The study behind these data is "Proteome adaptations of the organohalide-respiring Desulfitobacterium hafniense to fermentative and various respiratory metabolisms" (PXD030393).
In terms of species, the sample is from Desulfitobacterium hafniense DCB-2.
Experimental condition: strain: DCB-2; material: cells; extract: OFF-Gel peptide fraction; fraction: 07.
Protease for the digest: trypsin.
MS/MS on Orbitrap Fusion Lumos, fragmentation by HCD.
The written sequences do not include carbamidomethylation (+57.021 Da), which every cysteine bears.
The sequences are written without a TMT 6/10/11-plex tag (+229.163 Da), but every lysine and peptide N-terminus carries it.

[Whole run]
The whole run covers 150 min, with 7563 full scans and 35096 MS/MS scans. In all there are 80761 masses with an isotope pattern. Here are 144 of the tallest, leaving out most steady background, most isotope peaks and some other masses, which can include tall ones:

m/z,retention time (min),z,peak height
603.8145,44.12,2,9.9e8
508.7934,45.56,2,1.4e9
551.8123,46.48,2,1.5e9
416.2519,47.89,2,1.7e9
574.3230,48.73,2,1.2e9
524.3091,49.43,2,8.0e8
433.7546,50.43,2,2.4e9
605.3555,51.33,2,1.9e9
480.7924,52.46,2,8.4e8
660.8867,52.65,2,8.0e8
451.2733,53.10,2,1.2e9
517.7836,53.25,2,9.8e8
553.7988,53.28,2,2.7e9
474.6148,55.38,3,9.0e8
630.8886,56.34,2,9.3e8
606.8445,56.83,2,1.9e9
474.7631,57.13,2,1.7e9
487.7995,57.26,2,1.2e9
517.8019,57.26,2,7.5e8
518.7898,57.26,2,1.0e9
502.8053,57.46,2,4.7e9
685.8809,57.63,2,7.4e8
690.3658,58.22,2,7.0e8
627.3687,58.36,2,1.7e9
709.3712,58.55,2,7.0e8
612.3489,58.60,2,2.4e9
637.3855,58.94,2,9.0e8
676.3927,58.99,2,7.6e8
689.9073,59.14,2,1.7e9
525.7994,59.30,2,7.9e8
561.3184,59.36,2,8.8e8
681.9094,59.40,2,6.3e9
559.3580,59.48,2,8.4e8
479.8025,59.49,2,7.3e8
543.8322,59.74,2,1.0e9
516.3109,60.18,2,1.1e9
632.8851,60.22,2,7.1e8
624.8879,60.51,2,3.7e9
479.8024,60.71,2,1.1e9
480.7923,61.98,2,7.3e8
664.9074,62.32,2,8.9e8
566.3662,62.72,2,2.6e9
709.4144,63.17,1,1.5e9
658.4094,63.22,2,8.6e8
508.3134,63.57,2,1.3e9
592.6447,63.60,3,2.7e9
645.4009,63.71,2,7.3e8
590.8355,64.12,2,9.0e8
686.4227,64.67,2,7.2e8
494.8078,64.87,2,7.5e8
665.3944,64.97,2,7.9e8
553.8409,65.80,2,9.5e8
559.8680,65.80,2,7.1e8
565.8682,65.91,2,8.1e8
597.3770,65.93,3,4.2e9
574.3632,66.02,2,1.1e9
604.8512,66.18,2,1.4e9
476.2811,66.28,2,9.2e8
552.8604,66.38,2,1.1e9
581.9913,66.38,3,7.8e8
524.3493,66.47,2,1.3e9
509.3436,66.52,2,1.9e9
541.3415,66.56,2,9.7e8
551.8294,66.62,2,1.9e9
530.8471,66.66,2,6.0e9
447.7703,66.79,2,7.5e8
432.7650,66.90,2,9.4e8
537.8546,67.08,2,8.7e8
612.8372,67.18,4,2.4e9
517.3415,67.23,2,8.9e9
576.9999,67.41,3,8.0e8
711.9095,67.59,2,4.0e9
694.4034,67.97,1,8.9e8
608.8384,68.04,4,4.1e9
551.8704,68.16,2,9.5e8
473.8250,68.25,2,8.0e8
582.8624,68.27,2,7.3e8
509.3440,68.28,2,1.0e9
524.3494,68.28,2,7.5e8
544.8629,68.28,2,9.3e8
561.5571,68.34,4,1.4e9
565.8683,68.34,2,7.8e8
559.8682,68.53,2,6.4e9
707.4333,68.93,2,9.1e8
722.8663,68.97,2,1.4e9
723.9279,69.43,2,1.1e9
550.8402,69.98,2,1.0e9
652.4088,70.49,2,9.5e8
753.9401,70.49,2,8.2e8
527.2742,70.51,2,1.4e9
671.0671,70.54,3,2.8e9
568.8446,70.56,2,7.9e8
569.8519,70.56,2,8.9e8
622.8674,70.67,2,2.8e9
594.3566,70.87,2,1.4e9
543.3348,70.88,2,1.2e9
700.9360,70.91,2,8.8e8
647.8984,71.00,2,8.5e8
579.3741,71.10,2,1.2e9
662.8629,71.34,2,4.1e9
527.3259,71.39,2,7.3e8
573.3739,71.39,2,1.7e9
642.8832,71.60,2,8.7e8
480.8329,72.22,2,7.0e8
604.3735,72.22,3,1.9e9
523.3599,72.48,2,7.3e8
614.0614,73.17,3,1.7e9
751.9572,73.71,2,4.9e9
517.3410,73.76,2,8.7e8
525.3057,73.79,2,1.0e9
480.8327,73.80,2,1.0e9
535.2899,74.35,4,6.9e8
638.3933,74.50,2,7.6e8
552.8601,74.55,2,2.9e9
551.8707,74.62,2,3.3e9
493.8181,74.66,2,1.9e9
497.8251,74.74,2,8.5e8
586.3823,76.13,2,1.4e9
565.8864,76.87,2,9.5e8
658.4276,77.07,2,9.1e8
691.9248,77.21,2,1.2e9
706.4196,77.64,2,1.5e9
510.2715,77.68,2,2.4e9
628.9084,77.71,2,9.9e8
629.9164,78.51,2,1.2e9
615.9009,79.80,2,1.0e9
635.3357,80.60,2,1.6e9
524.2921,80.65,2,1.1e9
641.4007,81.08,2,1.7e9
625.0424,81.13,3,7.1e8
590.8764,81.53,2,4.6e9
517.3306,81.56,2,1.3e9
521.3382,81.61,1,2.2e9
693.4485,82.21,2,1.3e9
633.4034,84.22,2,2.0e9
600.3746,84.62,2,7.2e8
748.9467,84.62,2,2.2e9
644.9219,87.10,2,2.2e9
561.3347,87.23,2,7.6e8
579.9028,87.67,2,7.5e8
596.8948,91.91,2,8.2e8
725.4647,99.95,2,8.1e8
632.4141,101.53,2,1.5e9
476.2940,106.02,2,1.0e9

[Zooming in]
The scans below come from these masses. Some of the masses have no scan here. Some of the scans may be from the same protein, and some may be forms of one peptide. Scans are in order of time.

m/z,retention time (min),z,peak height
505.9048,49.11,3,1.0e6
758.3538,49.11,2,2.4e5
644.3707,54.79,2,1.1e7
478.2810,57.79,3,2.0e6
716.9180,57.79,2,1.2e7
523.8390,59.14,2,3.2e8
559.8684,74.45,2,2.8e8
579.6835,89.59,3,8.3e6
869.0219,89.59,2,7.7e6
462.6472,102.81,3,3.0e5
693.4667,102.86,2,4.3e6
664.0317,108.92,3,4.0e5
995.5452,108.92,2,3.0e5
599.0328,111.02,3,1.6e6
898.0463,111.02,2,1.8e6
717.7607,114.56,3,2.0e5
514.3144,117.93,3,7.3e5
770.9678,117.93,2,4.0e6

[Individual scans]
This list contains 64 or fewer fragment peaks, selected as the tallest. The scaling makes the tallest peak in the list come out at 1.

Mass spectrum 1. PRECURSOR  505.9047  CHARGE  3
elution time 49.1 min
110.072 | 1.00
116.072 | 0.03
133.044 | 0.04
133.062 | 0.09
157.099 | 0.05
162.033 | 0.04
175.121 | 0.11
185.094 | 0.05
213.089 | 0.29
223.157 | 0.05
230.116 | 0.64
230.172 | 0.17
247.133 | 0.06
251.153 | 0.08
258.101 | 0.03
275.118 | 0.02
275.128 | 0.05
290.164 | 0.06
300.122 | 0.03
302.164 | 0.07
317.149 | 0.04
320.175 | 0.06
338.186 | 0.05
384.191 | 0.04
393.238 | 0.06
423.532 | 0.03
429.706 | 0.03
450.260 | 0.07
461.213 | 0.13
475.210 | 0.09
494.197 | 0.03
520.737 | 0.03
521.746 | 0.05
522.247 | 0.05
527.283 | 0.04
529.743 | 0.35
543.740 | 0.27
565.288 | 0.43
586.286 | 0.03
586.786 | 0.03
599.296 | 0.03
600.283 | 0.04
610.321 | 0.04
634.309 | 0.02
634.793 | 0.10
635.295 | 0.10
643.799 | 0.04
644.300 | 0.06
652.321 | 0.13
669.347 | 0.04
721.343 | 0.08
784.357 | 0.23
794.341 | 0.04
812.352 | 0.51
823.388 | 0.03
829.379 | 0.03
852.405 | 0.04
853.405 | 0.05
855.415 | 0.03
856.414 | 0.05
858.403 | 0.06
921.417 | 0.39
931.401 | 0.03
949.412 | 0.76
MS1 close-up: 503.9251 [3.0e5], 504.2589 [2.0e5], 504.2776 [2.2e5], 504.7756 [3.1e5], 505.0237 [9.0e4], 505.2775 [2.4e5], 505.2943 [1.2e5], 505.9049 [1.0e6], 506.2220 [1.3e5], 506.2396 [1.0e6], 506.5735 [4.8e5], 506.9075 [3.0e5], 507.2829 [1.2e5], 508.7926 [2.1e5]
Explained peaks: immonium H at 110.07 | immonium C(cam) at 133.04 | y1 at 133.06 | internal SP-CO at 157.10 | internal SP at 185.09 | y2-NH3 at 213.09 | internal HL-CO at 223.16 | y2 at 230.12 | intact tag at 230.17 | internal HH-CO at 247.13 | internal HL at 251.15 | internal HH at 275.13 | y3-NH3 at 300.12 | y3 at 317.15 | internal HLS-H2O at 320.18 | internal HLS at 338.19 | b1 at 393.24 | b2 at 450.26 | b6++ at 475.21 | b7++ at 543.74 | b3 at 565.29 | b8++ at 600.28 | b4-H2O at 634.31 | b9-H2O++ at 634.79 | b9-H2O++ M+1 at 635.30 | b9++ at 643.80 | b9++ M+1 at 644.30 | b4 at 652.32 | a5 at 784.36 | b5-H2O at 794.34 | b5 at 812.35 | a6 at 921.42 | b6-H2O at 931.40 | b6 at 949.41
Leading candidate: YGDSCHHLSPN - very strong, 99%
Protein: Putative PAS/PAC sensor protein (Dhaf_1749, B8FPY1)

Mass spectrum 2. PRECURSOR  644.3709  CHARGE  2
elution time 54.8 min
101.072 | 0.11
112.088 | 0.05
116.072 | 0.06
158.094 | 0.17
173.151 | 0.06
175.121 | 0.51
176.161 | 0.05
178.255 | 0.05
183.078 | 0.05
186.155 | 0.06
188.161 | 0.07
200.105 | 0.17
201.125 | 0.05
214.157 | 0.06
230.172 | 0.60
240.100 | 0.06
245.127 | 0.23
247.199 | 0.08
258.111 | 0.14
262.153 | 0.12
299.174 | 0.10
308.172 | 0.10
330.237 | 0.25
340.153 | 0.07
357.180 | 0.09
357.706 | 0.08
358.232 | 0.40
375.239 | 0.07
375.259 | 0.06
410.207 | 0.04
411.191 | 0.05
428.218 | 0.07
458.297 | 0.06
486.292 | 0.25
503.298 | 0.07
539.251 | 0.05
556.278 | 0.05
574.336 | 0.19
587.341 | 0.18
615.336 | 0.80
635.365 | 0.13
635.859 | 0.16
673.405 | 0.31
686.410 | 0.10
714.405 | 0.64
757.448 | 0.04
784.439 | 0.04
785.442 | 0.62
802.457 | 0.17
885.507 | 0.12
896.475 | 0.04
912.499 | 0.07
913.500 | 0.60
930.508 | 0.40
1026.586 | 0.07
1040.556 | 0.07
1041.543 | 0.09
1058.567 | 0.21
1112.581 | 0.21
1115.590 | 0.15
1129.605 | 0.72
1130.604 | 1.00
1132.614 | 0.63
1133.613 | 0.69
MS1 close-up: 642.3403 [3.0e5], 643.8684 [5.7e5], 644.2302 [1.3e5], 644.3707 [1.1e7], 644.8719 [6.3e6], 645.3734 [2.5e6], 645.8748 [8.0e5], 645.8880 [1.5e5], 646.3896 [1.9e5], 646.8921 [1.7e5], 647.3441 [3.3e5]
Explained peaks: immonium Q at 101.07 | immonium R-NH3 at 112.09 | y1-NH3 at 158.09 | y1 at 175.12 | internal AQ at 200.11 | internal IS at 201.13 | intact tag at 230.17 | internal QE-H2O at 240.10 | y2-NH3 at 245.13 | internal QE at 258.11 | y2 at 262.15 | internal VAQ at 299.17 | a1 at 330.24 | internal QEV at 357.18 | b1 at 358.23 | y3 at 375.24 | internal QEVA at 428.22 | a2 at 458.30 | b2 at 486.29 | y4 at 503.30 | y5 at 574.34 | a3 at 587.34 | b3 at 615.34 | parent-H2O++ at 635.37 | parent-NH3++ at 635.86 | y6 at 673.41 | a4 at 686.41 | b4 at 714.41 | a5 at 757.45 | y7-H2O at 784.44 | b5 at 785.44 | y7 at 802.46 | a6 at 885.51 | b6-NH3 at 896.48 | y8-H2O at 912.50 | b6 at 913.50 | y8 at 930.51 | b7 at 1026.59
Leading candidate: QQEVAQISR - very strong, 99%
Protein: Replicative DNA helicase (Dhaf_4929, B8G0I7)

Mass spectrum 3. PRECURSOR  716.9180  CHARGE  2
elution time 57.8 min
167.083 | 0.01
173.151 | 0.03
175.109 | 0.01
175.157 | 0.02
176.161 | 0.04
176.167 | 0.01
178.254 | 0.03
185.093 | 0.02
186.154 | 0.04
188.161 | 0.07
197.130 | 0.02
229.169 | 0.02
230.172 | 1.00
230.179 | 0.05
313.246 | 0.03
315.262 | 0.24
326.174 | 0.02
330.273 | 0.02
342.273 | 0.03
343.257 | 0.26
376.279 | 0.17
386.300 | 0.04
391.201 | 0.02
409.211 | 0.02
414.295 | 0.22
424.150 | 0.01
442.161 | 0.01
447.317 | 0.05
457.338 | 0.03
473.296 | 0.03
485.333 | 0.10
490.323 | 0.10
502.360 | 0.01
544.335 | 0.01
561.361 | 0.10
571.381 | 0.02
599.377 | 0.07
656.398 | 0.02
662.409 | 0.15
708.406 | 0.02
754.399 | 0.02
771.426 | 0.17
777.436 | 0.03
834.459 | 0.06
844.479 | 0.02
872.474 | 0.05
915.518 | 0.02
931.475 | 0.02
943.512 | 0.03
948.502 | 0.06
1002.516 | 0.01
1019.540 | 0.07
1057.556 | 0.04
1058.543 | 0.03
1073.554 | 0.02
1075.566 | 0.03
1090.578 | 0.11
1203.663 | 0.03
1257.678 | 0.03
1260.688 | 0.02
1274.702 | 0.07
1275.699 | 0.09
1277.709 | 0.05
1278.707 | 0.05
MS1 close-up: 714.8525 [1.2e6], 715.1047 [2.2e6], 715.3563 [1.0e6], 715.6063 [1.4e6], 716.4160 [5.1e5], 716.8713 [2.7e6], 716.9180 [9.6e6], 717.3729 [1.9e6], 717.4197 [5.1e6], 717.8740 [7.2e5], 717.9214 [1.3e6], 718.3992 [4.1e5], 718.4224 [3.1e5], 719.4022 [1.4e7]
Explained peaks: intact tag at 230.17 | a1 at 315.26 | b1 at 343.26 | y1 at 376.28 | a2 at 386.30 | b2 at 414.30 | a3 at 457.34 | y2-NH3 at 473.30 | b3 at 485.33 | y2 at 490.32 | y3-NH3 at 544.34 | y3 at 561.36 | a4 at 571.38 | b4 at 599.38 | b5 at 656.40 | y4 at 662.41 | parent-NH3++ at 708.41 | b6-NH3 at 754.40 | b6 at 771.43 | y5 at 777.44 | y6 at 834.46 | a7 at 844.48 | b7 at 872.47 | a8 at 915.52 | y7-NH3 at 931.48 | b8 at 943.51 | y7 at 948.50 | y8-NH3 at 1002.52 | y8 at 1019.54 | b9 at 1057.56 | y9-NH3 at 1073.55 | y9 at 1090.58
Leading candidate: IAANGDTANK - very strong, 99%
Protein: Methylthioribose-1-phosphate isomerase (mtnA, B8FRM1)

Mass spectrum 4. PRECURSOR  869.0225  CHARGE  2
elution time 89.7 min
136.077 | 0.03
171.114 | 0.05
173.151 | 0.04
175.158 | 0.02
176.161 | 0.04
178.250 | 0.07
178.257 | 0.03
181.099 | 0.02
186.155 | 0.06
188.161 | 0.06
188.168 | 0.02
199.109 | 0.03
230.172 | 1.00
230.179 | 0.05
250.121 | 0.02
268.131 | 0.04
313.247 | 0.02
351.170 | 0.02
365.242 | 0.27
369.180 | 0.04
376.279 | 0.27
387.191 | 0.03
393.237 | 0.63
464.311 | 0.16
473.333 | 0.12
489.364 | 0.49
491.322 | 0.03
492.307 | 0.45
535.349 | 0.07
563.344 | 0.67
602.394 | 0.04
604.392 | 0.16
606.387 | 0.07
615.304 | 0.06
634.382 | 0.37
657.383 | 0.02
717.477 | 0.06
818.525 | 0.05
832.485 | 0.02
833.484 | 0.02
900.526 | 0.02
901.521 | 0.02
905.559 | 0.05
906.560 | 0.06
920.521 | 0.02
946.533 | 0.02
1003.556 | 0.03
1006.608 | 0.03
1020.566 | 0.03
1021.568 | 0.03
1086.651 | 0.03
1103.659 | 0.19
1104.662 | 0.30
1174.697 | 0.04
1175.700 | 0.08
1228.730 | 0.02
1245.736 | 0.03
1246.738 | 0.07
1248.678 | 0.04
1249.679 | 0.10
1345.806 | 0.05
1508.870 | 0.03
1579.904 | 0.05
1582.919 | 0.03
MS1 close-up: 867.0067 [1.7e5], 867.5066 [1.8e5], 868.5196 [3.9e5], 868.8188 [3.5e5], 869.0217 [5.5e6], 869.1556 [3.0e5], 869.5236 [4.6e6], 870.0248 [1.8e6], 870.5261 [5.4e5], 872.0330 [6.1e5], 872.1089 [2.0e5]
Explained peaks: immonium Y at 136.08 | internal VA at 171.11 | internal PT-H2O at 181.10 | internal PT at 199.11 | intact tag at 230.17 | a1 at 365.24 | y1 at 376.28 | internal PTST at 387.19 | b1 at 393.24 | a2 at 464.31 | y2 at 489.36 | b2 at 492.31 | a3 at 535.35 | b3 at 563.34 | y3 at 604.39 | a4 at 606.39 | internal PTSTID at 615.30 | b4 at 634.38 | y4 at 717.48 | y5 at 818.53 | b6 at 832.49 | b6 M+1 at 833.48 | y6 at 905.56 | y7 at 1006.61 | b8 at 1020.57 | b8 M+1 at 1021.57 | y8 at 1103.66 | y9 at 1174.70 | y10 at 1245.74 | b10 at 1248.68
Leading candidate: YVAAPTSTIDLK - very strong, 99%
Protein: Methylthioribose-1-phosphate isomerase (mtnA, B8FRM1)

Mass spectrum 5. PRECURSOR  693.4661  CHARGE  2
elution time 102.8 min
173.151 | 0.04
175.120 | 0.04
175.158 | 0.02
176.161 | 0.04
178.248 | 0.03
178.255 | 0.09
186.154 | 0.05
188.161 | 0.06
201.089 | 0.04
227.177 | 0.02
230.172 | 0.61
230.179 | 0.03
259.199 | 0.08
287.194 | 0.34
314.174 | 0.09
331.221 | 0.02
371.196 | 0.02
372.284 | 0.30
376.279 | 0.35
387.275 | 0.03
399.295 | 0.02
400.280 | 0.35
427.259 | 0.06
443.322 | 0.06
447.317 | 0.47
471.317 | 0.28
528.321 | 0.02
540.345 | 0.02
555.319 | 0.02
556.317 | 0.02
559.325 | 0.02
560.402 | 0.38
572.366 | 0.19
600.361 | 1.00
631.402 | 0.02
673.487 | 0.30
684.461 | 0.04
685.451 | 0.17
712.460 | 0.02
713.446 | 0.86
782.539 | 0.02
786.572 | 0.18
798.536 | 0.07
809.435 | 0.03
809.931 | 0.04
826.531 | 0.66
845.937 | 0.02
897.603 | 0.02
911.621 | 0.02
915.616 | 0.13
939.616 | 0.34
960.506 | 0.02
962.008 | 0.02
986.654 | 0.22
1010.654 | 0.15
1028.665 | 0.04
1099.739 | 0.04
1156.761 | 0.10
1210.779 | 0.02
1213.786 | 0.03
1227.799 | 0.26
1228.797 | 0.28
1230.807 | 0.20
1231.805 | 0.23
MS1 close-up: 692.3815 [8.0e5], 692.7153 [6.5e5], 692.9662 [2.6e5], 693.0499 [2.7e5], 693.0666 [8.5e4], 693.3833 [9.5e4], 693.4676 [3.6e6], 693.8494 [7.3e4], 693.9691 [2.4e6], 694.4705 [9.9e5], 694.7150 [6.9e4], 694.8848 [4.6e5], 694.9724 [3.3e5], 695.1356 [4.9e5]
Explained peaks: internal AE at 201.09 | internal II at 227.18 | intact tag at 230.17 | a1 at 259.20 | b1 at 287.19 | internal IAE at 314.17 | a2 at 372.28 | y1 at 376.28 | b2 at 400.28 | internal IAEI at 427.26 | a3 at 443.32 | y2 at 447.32 | b3 at 471.32 | y3 at 560.40 | a4 at 572.37 | b4 at 600.36 | y4 at 673.49 | parent-H2O++ at 684.46 | a5 at 685.45 | b5 at 713.45 | y5 at 786.57 | a6 at 798.54 | b6 at 826.53 | y6-H2O at 897.60 | a7 at 911.62 | y6 at 915.62 | b7 at 939.62 | y7 at 986.65 | b8 at 1010.65 | y8 at 1099.74
Leading candidate: GIAEIIIAK - very strong, 99%
Protein: Replicative DNA helicase (Dhaf_4929, B8G0I7)

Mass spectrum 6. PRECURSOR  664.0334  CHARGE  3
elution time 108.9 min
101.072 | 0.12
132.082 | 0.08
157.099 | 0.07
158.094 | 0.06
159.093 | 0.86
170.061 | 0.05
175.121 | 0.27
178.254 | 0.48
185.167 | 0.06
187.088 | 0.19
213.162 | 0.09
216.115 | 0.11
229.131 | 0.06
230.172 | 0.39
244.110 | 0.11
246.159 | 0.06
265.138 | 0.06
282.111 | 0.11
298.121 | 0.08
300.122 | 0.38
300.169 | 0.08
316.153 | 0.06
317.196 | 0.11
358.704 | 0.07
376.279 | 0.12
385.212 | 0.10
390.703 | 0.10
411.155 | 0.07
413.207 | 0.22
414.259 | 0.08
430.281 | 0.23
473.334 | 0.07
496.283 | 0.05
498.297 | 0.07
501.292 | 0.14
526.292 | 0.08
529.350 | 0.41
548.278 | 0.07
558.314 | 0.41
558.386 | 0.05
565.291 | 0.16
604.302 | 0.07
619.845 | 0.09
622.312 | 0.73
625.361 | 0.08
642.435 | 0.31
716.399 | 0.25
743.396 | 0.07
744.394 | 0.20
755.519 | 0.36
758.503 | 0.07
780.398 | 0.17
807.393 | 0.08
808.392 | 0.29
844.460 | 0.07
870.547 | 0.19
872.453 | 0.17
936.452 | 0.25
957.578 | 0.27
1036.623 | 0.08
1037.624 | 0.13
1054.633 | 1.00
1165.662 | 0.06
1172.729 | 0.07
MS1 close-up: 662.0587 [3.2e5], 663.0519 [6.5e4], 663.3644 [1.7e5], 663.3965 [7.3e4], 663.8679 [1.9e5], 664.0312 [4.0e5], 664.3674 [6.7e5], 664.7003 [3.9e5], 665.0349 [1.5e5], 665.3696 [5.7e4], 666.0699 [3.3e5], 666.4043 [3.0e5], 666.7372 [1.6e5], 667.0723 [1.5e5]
Explained peaks: immonium Q at 101.07 | y1-NH3 at 158.09 | immonium W at 159.09 | y1 at 175.12 | internal IV-CO at 185.17 | internal IV at 213.16 | internal GW-CO at 216.12 | y2-NH3 at 229.13 | intact tag at 230.17 | internal GW at 244.11 | y2 at 246.16 | internal PSD-H2O at 282.11 | internal PSD at 300.12 | y3-NH3 at 300.17 | internal SDL at 316.15 | y3 at 317.20 | internal PSDL at 413.21 | b2-CH4SO at 414.26 | y4 at 430.28 | b3-CH4SO at 501.29 | internal PSDLI at 526.29 | y5 at 529.35 | b4-CH4SO at 558.31 | b3 at 565.29 | b4-H2O at 604.30 | b4 at 622.31 | internal PSDLIV at 625.36 | y6 at 642.44 | b5-CH4SO at 744.39 | y7 at 755.52 | a5 at 780.40 | b5 at 808.39 | y8 at 870.55 | b6-CH4SO at 872.45 | b6 at 936.45 | y9 at 957.58 | y10-H2O at 1036.62 | y10 at 1054.63 | y11-NH3 at 1165.66
Leading candidate: M[+15.9949]TSGWQPSDLIVIAAR - very strong, 99%
Protein: Replicative DNA helicase (Dhaf_4929, B8G0I7)

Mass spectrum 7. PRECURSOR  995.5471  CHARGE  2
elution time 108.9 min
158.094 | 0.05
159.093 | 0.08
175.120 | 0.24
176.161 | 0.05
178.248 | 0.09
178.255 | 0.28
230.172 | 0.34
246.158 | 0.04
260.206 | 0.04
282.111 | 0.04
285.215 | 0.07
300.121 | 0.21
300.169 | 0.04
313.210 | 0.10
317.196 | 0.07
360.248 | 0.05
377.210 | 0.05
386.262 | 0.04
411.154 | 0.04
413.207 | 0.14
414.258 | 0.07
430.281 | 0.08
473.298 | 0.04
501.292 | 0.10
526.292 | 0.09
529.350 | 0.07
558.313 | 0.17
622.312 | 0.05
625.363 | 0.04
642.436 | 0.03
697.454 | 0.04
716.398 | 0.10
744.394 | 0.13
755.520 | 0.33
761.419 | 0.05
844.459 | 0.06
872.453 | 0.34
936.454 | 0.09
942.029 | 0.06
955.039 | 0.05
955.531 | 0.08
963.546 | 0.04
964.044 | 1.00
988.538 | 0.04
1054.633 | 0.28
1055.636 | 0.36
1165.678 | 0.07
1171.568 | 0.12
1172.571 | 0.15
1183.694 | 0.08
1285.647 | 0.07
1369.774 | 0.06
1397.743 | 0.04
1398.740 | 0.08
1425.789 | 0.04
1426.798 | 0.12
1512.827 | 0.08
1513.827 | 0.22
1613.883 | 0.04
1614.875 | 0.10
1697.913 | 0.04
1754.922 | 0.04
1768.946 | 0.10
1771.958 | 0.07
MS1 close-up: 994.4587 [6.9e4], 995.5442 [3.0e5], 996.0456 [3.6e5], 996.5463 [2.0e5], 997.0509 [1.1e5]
The same neutral mass as scan 6, at another charge and at about the same time. The peaks in common include that scan's y1, y2, y3, y4, y5, y6, y7 and y10.
Explained peaks: y1-NH3 at 158.09 | immonium W at 159.09 | y1 at 175.12 | intact tag at 230.17 | y2 at 246.16 | internal PSD-H2O at 282.11 | internal PSD at 300.12 | y3-NH3 at 300.17 | y3 at 317.20 | b1 at 377.21 | internal PSDL at 413.21 | b2-CH4SO at 414.26 | y4 at 430.28 | b3-CH4SO at 501.29 | internal PSDLI at 526.29 | y5 at 529.35 | b4-CH4SO at 558.31 | b4 at 622.31 | internal PSDLIV at 625.36 | y6 at 642.44 | b5-CH4SO at 744.39 | y7 at 755.52 | b6-CH4SO at 872.45 | b6 at 936.45 | parent-CH4SO++ at 963.55 | y10 at 1054.63 | y10 M+1 at 1055.64 | y11-NH3 at 1165.68 | b9-CH4SO at 1171.57 | b9-CH4SO M+1 at 1172.57 | b11-CH4SO at 1397.74 | y13 at 1425.79 | y14 at 1512.83 | y15 at 1613.88
Leading candidate: M[+15.9949]TSGWQPSDLIVIAAR - very strong, 99%
Protein: Replicative DNA helicase (Dhaf_4929, B8G0I7)

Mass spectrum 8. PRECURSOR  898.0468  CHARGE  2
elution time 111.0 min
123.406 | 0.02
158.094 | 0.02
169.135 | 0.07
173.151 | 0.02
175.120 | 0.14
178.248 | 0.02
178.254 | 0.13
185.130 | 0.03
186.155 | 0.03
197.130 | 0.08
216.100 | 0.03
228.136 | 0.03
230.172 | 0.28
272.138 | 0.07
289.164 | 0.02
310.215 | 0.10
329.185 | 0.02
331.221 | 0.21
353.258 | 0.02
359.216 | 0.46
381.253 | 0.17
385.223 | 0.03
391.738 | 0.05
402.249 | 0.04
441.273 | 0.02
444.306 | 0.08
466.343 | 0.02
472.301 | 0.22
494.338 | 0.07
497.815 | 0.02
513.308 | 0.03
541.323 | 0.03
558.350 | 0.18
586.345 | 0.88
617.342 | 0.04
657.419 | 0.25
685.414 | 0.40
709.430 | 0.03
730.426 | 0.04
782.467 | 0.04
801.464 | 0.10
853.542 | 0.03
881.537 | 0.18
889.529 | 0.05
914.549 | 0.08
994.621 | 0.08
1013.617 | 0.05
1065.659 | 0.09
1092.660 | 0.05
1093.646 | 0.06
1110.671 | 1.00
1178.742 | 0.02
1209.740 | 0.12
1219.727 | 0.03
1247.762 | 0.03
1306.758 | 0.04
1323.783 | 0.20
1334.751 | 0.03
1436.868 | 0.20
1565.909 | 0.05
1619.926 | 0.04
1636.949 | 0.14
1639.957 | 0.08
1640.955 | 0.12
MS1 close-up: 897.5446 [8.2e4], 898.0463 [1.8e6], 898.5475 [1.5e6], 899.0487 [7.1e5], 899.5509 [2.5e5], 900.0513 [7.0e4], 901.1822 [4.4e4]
Explained peaks: y1-NH3 at 158.09 | internal VP-CO at 169.14 | y1 at 175.12 | internal IA at 185.13 | internal VP at 197.13 | internal SQ at 216.10 | internal LN at 228.14 | intact tag at 230.17 | y2-NH3 at 272.14 | y2 at 289.16 | internal PVI at 310.22 | internal LSQ at 329.19 | a1 at 331.22 | b1 at 359.22 | internal PVIA at 381.25 | y3-NH3 at 385.22 | y3 at 402.25 | a2 at 444.31 | b2 at 472.30 | internal PVIAL at 494.34 | a3 at 558.35 | b3 at 586.35 | y5 at 617.34 | a4 at 657.42 | b4 at 685.41 | y6 at 730.43 | b5 at 782.47 | y7 at 801.46 | a6 at 853.54 | b6 at 881.54 | parent-NH3++ at 889.53 | y8 at 914.55 | b7 at 994.62 | y9 at 1013.62 | b8 at 1065.66 | y10-H2O at 1092.66 | y10-NH3 at 1093.65 | y10 at 1110.67 | b9 at 1178.74 | y11 at 1209.74 | b10-H2O at 1247.76 | y12-NH3 at 1306.76 | y12 at 1323.78 | y13 at 1436.87
Leading candidate: ELNVPVIALSQLNR - very strong, 99%
Protein: Replicative DNA helicase (Dhaf_4929, B8G0I7)

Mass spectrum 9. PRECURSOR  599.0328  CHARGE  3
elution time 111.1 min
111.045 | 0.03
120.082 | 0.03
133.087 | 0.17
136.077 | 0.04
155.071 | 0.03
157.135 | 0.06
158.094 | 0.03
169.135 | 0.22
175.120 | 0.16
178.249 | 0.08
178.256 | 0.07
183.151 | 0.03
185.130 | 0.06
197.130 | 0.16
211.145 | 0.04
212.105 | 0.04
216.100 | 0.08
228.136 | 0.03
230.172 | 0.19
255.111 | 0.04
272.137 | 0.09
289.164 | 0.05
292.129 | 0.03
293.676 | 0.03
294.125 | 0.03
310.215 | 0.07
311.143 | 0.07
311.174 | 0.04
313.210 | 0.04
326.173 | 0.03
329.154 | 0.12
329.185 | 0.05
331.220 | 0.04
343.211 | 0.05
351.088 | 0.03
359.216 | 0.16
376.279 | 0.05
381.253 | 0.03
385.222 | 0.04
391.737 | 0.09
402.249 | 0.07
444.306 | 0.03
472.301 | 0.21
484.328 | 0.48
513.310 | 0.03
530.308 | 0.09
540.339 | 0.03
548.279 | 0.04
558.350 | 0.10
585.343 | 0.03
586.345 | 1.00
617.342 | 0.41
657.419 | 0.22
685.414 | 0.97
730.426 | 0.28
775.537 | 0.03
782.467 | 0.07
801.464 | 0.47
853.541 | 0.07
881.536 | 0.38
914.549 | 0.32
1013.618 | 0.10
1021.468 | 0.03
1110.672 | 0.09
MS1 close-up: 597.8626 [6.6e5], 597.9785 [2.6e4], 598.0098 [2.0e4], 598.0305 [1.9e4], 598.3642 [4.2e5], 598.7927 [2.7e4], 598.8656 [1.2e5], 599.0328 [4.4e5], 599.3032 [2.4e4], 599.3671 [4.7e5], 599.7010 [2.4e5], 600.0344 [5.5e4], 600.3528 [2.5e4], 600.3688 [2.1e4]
The same neutral mass as scan 8, in a different charge state and at about the same time. Shared peaks include scan 8's y2, y3, y5, y6, y7, y8, y9 and y10.
Explained peaks: internal IA-CO at 157.14 | y1-NH3 at 158.09 | internal VP-CO at 169.14 | y1 at 175.12 | internal IA at 185.13 | internal VP at 197.13 | internal SQ at 216.10 | internal LN at 228.14 | intact tag at 230.17 | y2-NH3 at 272.14 | y2 at 289.16 | internal PVI at 310.22 | internal NVP at 311.17 | internal LSQ at 329.19 | a1 at 331.22 | b1 at 359.22 | internal PVIA at 381.25 | y3-NH3 at 385.22 | y3 at 402.25 | a2 at 444.31 | b2 at 472.30 | y4 at 530.31 | a3 at 558.35 | b3 at 586.35 | y5 at 617.34 | a4 at 657.42 | b4 at 685.41 | y6 at 730.43 | b5 at 782.47 | y7 at 801.46 | a6 at 853.54 | b6 at 881.54 | y8 at 914.55 | y9 at 1013.62 | y10 at 1110.67
Leading candidate: ELNVPVIALSQLNR - very strong, 99%
Protein: Replicative DNA helicase (Dhaf_4929, B8G0I7)

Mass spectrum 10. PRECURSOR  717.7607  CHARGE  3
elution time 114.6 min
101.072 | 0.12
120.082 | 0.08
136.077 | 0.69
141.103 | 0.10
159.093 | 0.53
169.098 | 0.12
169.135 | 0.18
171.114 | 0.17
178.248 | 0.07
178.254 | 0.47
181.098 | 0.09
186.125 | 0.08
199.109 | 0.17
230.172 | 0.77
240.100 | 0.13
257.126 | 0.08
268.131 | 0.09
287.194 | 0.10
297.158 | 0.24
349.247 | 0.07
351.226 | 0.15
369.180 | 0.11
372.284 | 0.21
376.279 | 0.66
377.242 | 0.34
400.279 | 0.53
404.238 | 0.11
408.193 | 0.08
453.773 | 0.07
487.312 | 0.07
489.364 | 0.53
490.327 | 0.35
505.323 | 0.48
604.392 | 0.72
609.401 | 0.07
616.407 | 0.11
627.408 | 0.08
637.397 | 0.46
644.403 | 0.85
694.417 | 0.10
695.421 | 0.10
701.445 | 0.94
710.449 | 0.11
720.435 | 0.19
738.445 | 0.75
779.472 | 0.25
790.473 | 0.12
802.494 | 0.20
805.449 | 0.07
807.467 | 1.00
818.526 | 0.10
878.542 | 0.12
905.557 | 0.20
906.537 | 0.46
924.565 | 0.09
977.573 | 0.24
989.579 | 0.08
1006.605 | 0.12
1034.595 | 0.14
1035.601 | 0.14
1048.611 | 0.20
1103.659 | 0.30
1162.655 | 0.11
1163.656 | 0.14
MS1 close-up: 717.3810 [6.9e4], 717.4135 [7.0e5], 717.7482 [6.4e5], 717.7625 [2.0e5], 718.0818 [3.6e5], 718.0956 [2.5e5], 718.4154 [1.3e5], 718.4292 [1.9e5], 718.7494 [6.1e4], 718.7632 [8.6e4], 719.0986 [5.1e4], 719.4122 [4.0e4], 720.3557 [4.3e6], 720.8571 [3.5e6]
Relative to scan 4, this peptide measures about 414.23 Da heavier. Shared peaks include that scan's y1, y2, y3, y5, y6, y7 and y8. Shifted by that mass: that scan's b1 to 807.47 (b5 here), b2 to 906.54 (b6 here), b3 to 977.57 (b7 here), b4 to 1048.61 (b8 here).
Explained peaks: immonium F at 120.08 | immonium Y at 136.08 | internal AP-CO at 141.10 | internal AP at 169.10 | internal VA at 171.11 | internal PT-H2O at 181.10 | internal PT at 199.11 | intact tag at 230.17 | b1 at 287.19 | a2 at 372.28 | y1 at 376.28 | b2 at 400.28 | internal PFY at 408.19 | y2 at 489.36 | y3 at 604.39 | a4 at 616.41 | b4 at 644.40 | a5 at 779.47 | b5 at 807.47 | y5 at 818.53 | a6 at 878.54 | y6 at 905.56 | b6 at 906.54 | b7 at 977.57 | y7-NH3 at 989.58 | y7 at 1006.61 | b8 at 1048.61 | y8 at 1103.66
Leading candidate: GIPFYVAAPTSTIDLK - very strong, 99%
Protein: Methylthioribose-1-phosphate isomerase (mtnA, B8FRM1)

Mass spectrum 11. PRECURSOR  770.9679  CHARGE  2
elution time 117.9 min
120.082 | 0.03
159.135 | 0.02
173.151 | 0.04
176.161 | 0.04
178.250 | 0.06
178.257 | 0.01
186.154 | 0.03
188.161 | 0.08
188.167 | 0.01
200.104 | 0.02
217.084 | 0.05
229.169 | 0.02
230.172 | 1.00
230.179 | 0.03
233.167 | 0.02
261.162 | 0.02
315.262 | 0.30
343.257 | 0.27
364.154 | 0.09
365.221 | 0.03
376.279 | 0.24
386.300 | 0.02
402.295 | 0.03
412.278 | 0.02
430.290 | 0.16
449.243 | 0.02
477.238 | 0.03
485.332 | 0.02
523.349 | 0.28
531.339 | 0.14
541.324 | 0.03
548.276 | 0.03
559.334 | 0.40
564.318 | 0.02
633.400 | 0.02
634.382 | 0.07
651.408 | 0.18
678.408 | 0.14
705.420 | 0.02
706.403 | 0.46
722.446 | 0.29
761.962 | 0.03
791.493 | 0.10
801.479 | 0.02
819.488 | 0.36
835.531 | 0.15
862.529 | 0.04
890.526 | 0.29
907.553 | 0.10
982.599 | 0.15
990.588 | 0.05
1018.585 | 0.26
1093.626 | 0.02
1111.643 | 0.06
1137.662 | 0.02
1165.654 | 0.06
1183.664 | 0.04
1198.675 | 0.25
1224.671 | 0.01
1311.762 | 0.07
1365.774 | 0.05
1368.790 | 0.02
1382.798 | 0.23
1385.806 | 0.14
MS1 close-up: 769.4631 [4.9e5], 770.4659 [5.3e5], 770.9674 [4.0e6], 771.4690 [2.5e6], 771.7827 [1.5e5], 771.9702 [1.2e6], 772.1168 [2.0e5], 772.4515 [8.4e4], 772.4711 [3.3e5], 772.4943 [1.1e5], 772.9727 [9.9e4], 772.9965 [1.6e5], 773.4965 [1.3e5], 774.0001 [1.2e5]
Explained peaks: immonium F at 120.08 | internal AQ at 200.10 | internal SE at 217.08 | intact tag at 230.17 | internal FL-CO at 233.17 | internal FL at 261.16 | a1 at 315.26 | b1 at 343.26 | internal SEF at 364.15 | y1 at 376.28 | a2 at 402.30 | b2-H2O at 412.28 | b2 at 430.29 | internal SEFL at 477.24 | y2 at 523.35 | a3 at 531.34 | b3-H2O at 541.32 | b3 at 559.33 | y3-H2O at 633.40 | y3-NH3 at 634.38 | y3 at 651.41 | a4 at 678.41 | y4-NH3 at 705.42 | b4 at 706.40 | y4 at 722.45 | parent-H2O++ at 761.96 | a5 at 791.49 | b5-H2O at 801.48 | b5 at 819.49 | y5 at 835.53 | a6 at 862.53 | b6 at 890.53 | y6 at 982.60 | a7 at 990.59 | b7 at 1018.59 | y7-H2O at 1093.63 | y7 at 1111.64 | a8 at 1137.66 | b8 at 1165.65 | y8 at 1198.68
Leading candidate: ISEFLAQFK - very strong, 99%
Protein: PAS domain-containing protein (Dhaf_2274, B8FSU4)

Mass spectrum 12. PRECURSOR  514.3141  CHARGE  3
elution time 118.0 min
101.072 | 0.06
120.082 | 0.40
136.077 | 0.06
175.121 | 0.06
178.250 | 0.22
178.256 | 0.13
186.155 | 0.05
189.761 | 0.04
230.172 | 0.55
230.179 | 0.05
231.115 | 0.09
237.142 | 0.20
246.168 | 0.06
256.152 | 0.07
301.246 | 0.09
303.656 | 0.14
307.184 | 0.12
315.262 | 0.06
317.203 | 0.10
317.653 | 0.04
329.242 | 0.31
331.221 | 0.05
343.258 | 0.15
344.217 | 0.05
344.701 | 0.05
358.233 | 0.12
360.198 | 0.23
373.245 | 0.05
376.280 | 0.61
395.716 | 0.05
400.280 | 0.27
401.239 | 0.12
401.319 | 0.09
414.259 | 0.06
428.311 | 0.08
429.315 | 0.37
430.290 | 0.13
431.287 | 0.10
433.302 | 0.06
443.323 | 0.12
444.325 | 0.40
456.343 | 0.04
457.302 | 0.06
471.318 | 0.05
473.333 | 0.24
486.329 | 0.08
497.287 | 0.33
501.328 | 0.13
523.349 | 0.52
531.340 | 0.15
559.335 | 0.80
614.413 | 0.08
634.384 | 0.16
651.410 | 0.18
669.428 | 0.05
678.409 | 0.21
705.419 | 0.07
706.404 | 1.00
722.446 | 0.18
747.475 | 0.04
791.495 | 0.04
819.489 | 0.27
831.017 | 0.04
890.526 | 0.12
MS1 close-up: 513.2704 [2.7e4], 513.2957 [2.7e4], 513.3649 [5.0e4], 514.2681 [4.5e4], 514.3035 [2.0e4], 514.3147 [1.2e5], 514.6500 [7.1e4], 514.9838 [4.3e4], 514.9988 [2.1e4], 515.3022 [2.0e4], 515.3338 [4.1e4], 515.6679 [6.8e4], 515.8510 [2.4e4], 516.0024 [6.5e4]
The same neutral mass as scan 11, at another charge and at about the same time. The peaks in common include that scan's b3, b4, b5, b6, y1, y2, y3 and y4.
Explained peaks: immonium Q at 101.07 | immonium F at 120.08 | intact tag at 230.17 | a1 at 315.26 | b1 at 343.26 | y1 at 376.28 | b2 at 430.29 | y2 at 523.35 | a3 at 531.34 | b3 at 559.34 | y3-NH3 at 634.38 | y3 at 651.41 | a4 at 678.41 | y4-NH3 at 705.42 | b4 at 706.40 | y4 at 722.45 | a5 at 791.50 | b5 at 819.49 | b6 at 890.53
Leading candidate: ISEFLAQFK - very strong, 99%
Protein: PAS domain-containing protein (Dhaf_2274, B8FSU4)

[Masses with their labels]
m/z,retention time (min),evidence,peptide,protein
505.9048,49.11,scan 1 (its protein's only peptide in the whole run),YGDSCHHLSPN,Putative PAS/PAC sensor protein (B8FPY1) (rests on one peptide)
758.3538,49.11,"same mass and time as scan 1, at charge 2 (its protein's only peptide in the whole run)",YGDSCHHLSPN,Putative PAS/PAC sensor protein (B8FPY1) (rests on one peptide)
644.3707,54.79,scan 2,QQEVAQISR,Replicative DNA helicase (B8G0I7)
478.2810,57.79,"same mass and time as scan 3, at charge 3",IAANGDTANK,mtnA
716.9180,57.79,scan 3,IAANGDTANK,mtnA
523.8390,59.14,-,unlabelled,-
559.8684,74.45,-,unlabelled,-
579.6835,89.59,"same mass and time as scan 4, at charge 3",YVAAPTSTIDLK,mtnA
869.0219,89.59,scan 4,YVAAPTSTIDLK,mtnA
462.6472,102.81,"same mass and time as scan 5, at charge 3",GIAEIIIAK,Replicative DNA helicase (B8G0I7)
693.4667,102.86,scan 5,GIAEIIIAK,Replicative DNA helicase (B8G0I7)
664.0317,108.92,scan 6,M[+15.9949]TSGWQPSDLIVIAAR,Replicative DNA helicase (B8G0I7)
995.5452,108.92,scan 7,M[+15.9949]TSGWQPSDLIVIAAR,Replicative DNA helicase (B8G0I7)
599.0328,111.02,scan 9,ELNVPVIALSQLNR,Replicative DNA helicase (B8G0I7)
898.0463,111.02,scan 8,ELNVPVIALSQLNR,Replicative DNA helicase (B8G0I7)
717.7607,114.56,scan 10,GIPFYVAAPTSTIDLK,mtnA
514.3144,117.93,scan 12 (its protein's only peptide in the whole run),ISEFLAQFK,PAS domain-containing protein (B8FSU4) (rests on one peptide)
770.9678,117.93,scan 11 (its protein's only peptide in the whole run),ISEFLAQFK,PAS domain-containing protein (B8FSU4) (rests on one peptide)

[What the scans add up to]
- Scans 2, 5, 6, 7, 8 and 9: 4 peptides of Replicative DNA helicase (Dhaf_4929, B8G0I7). These scans cover residues 193-208, 332-340, 348-361 and 406-414 of its 444 residues.
- Scans 3, 4 and 10: 3 peptides of Methylthioribose-1-phosphate isomerase (mtnA, B8FRM1). These scans cover residues 237-246 and 260-275 of its 345 residues.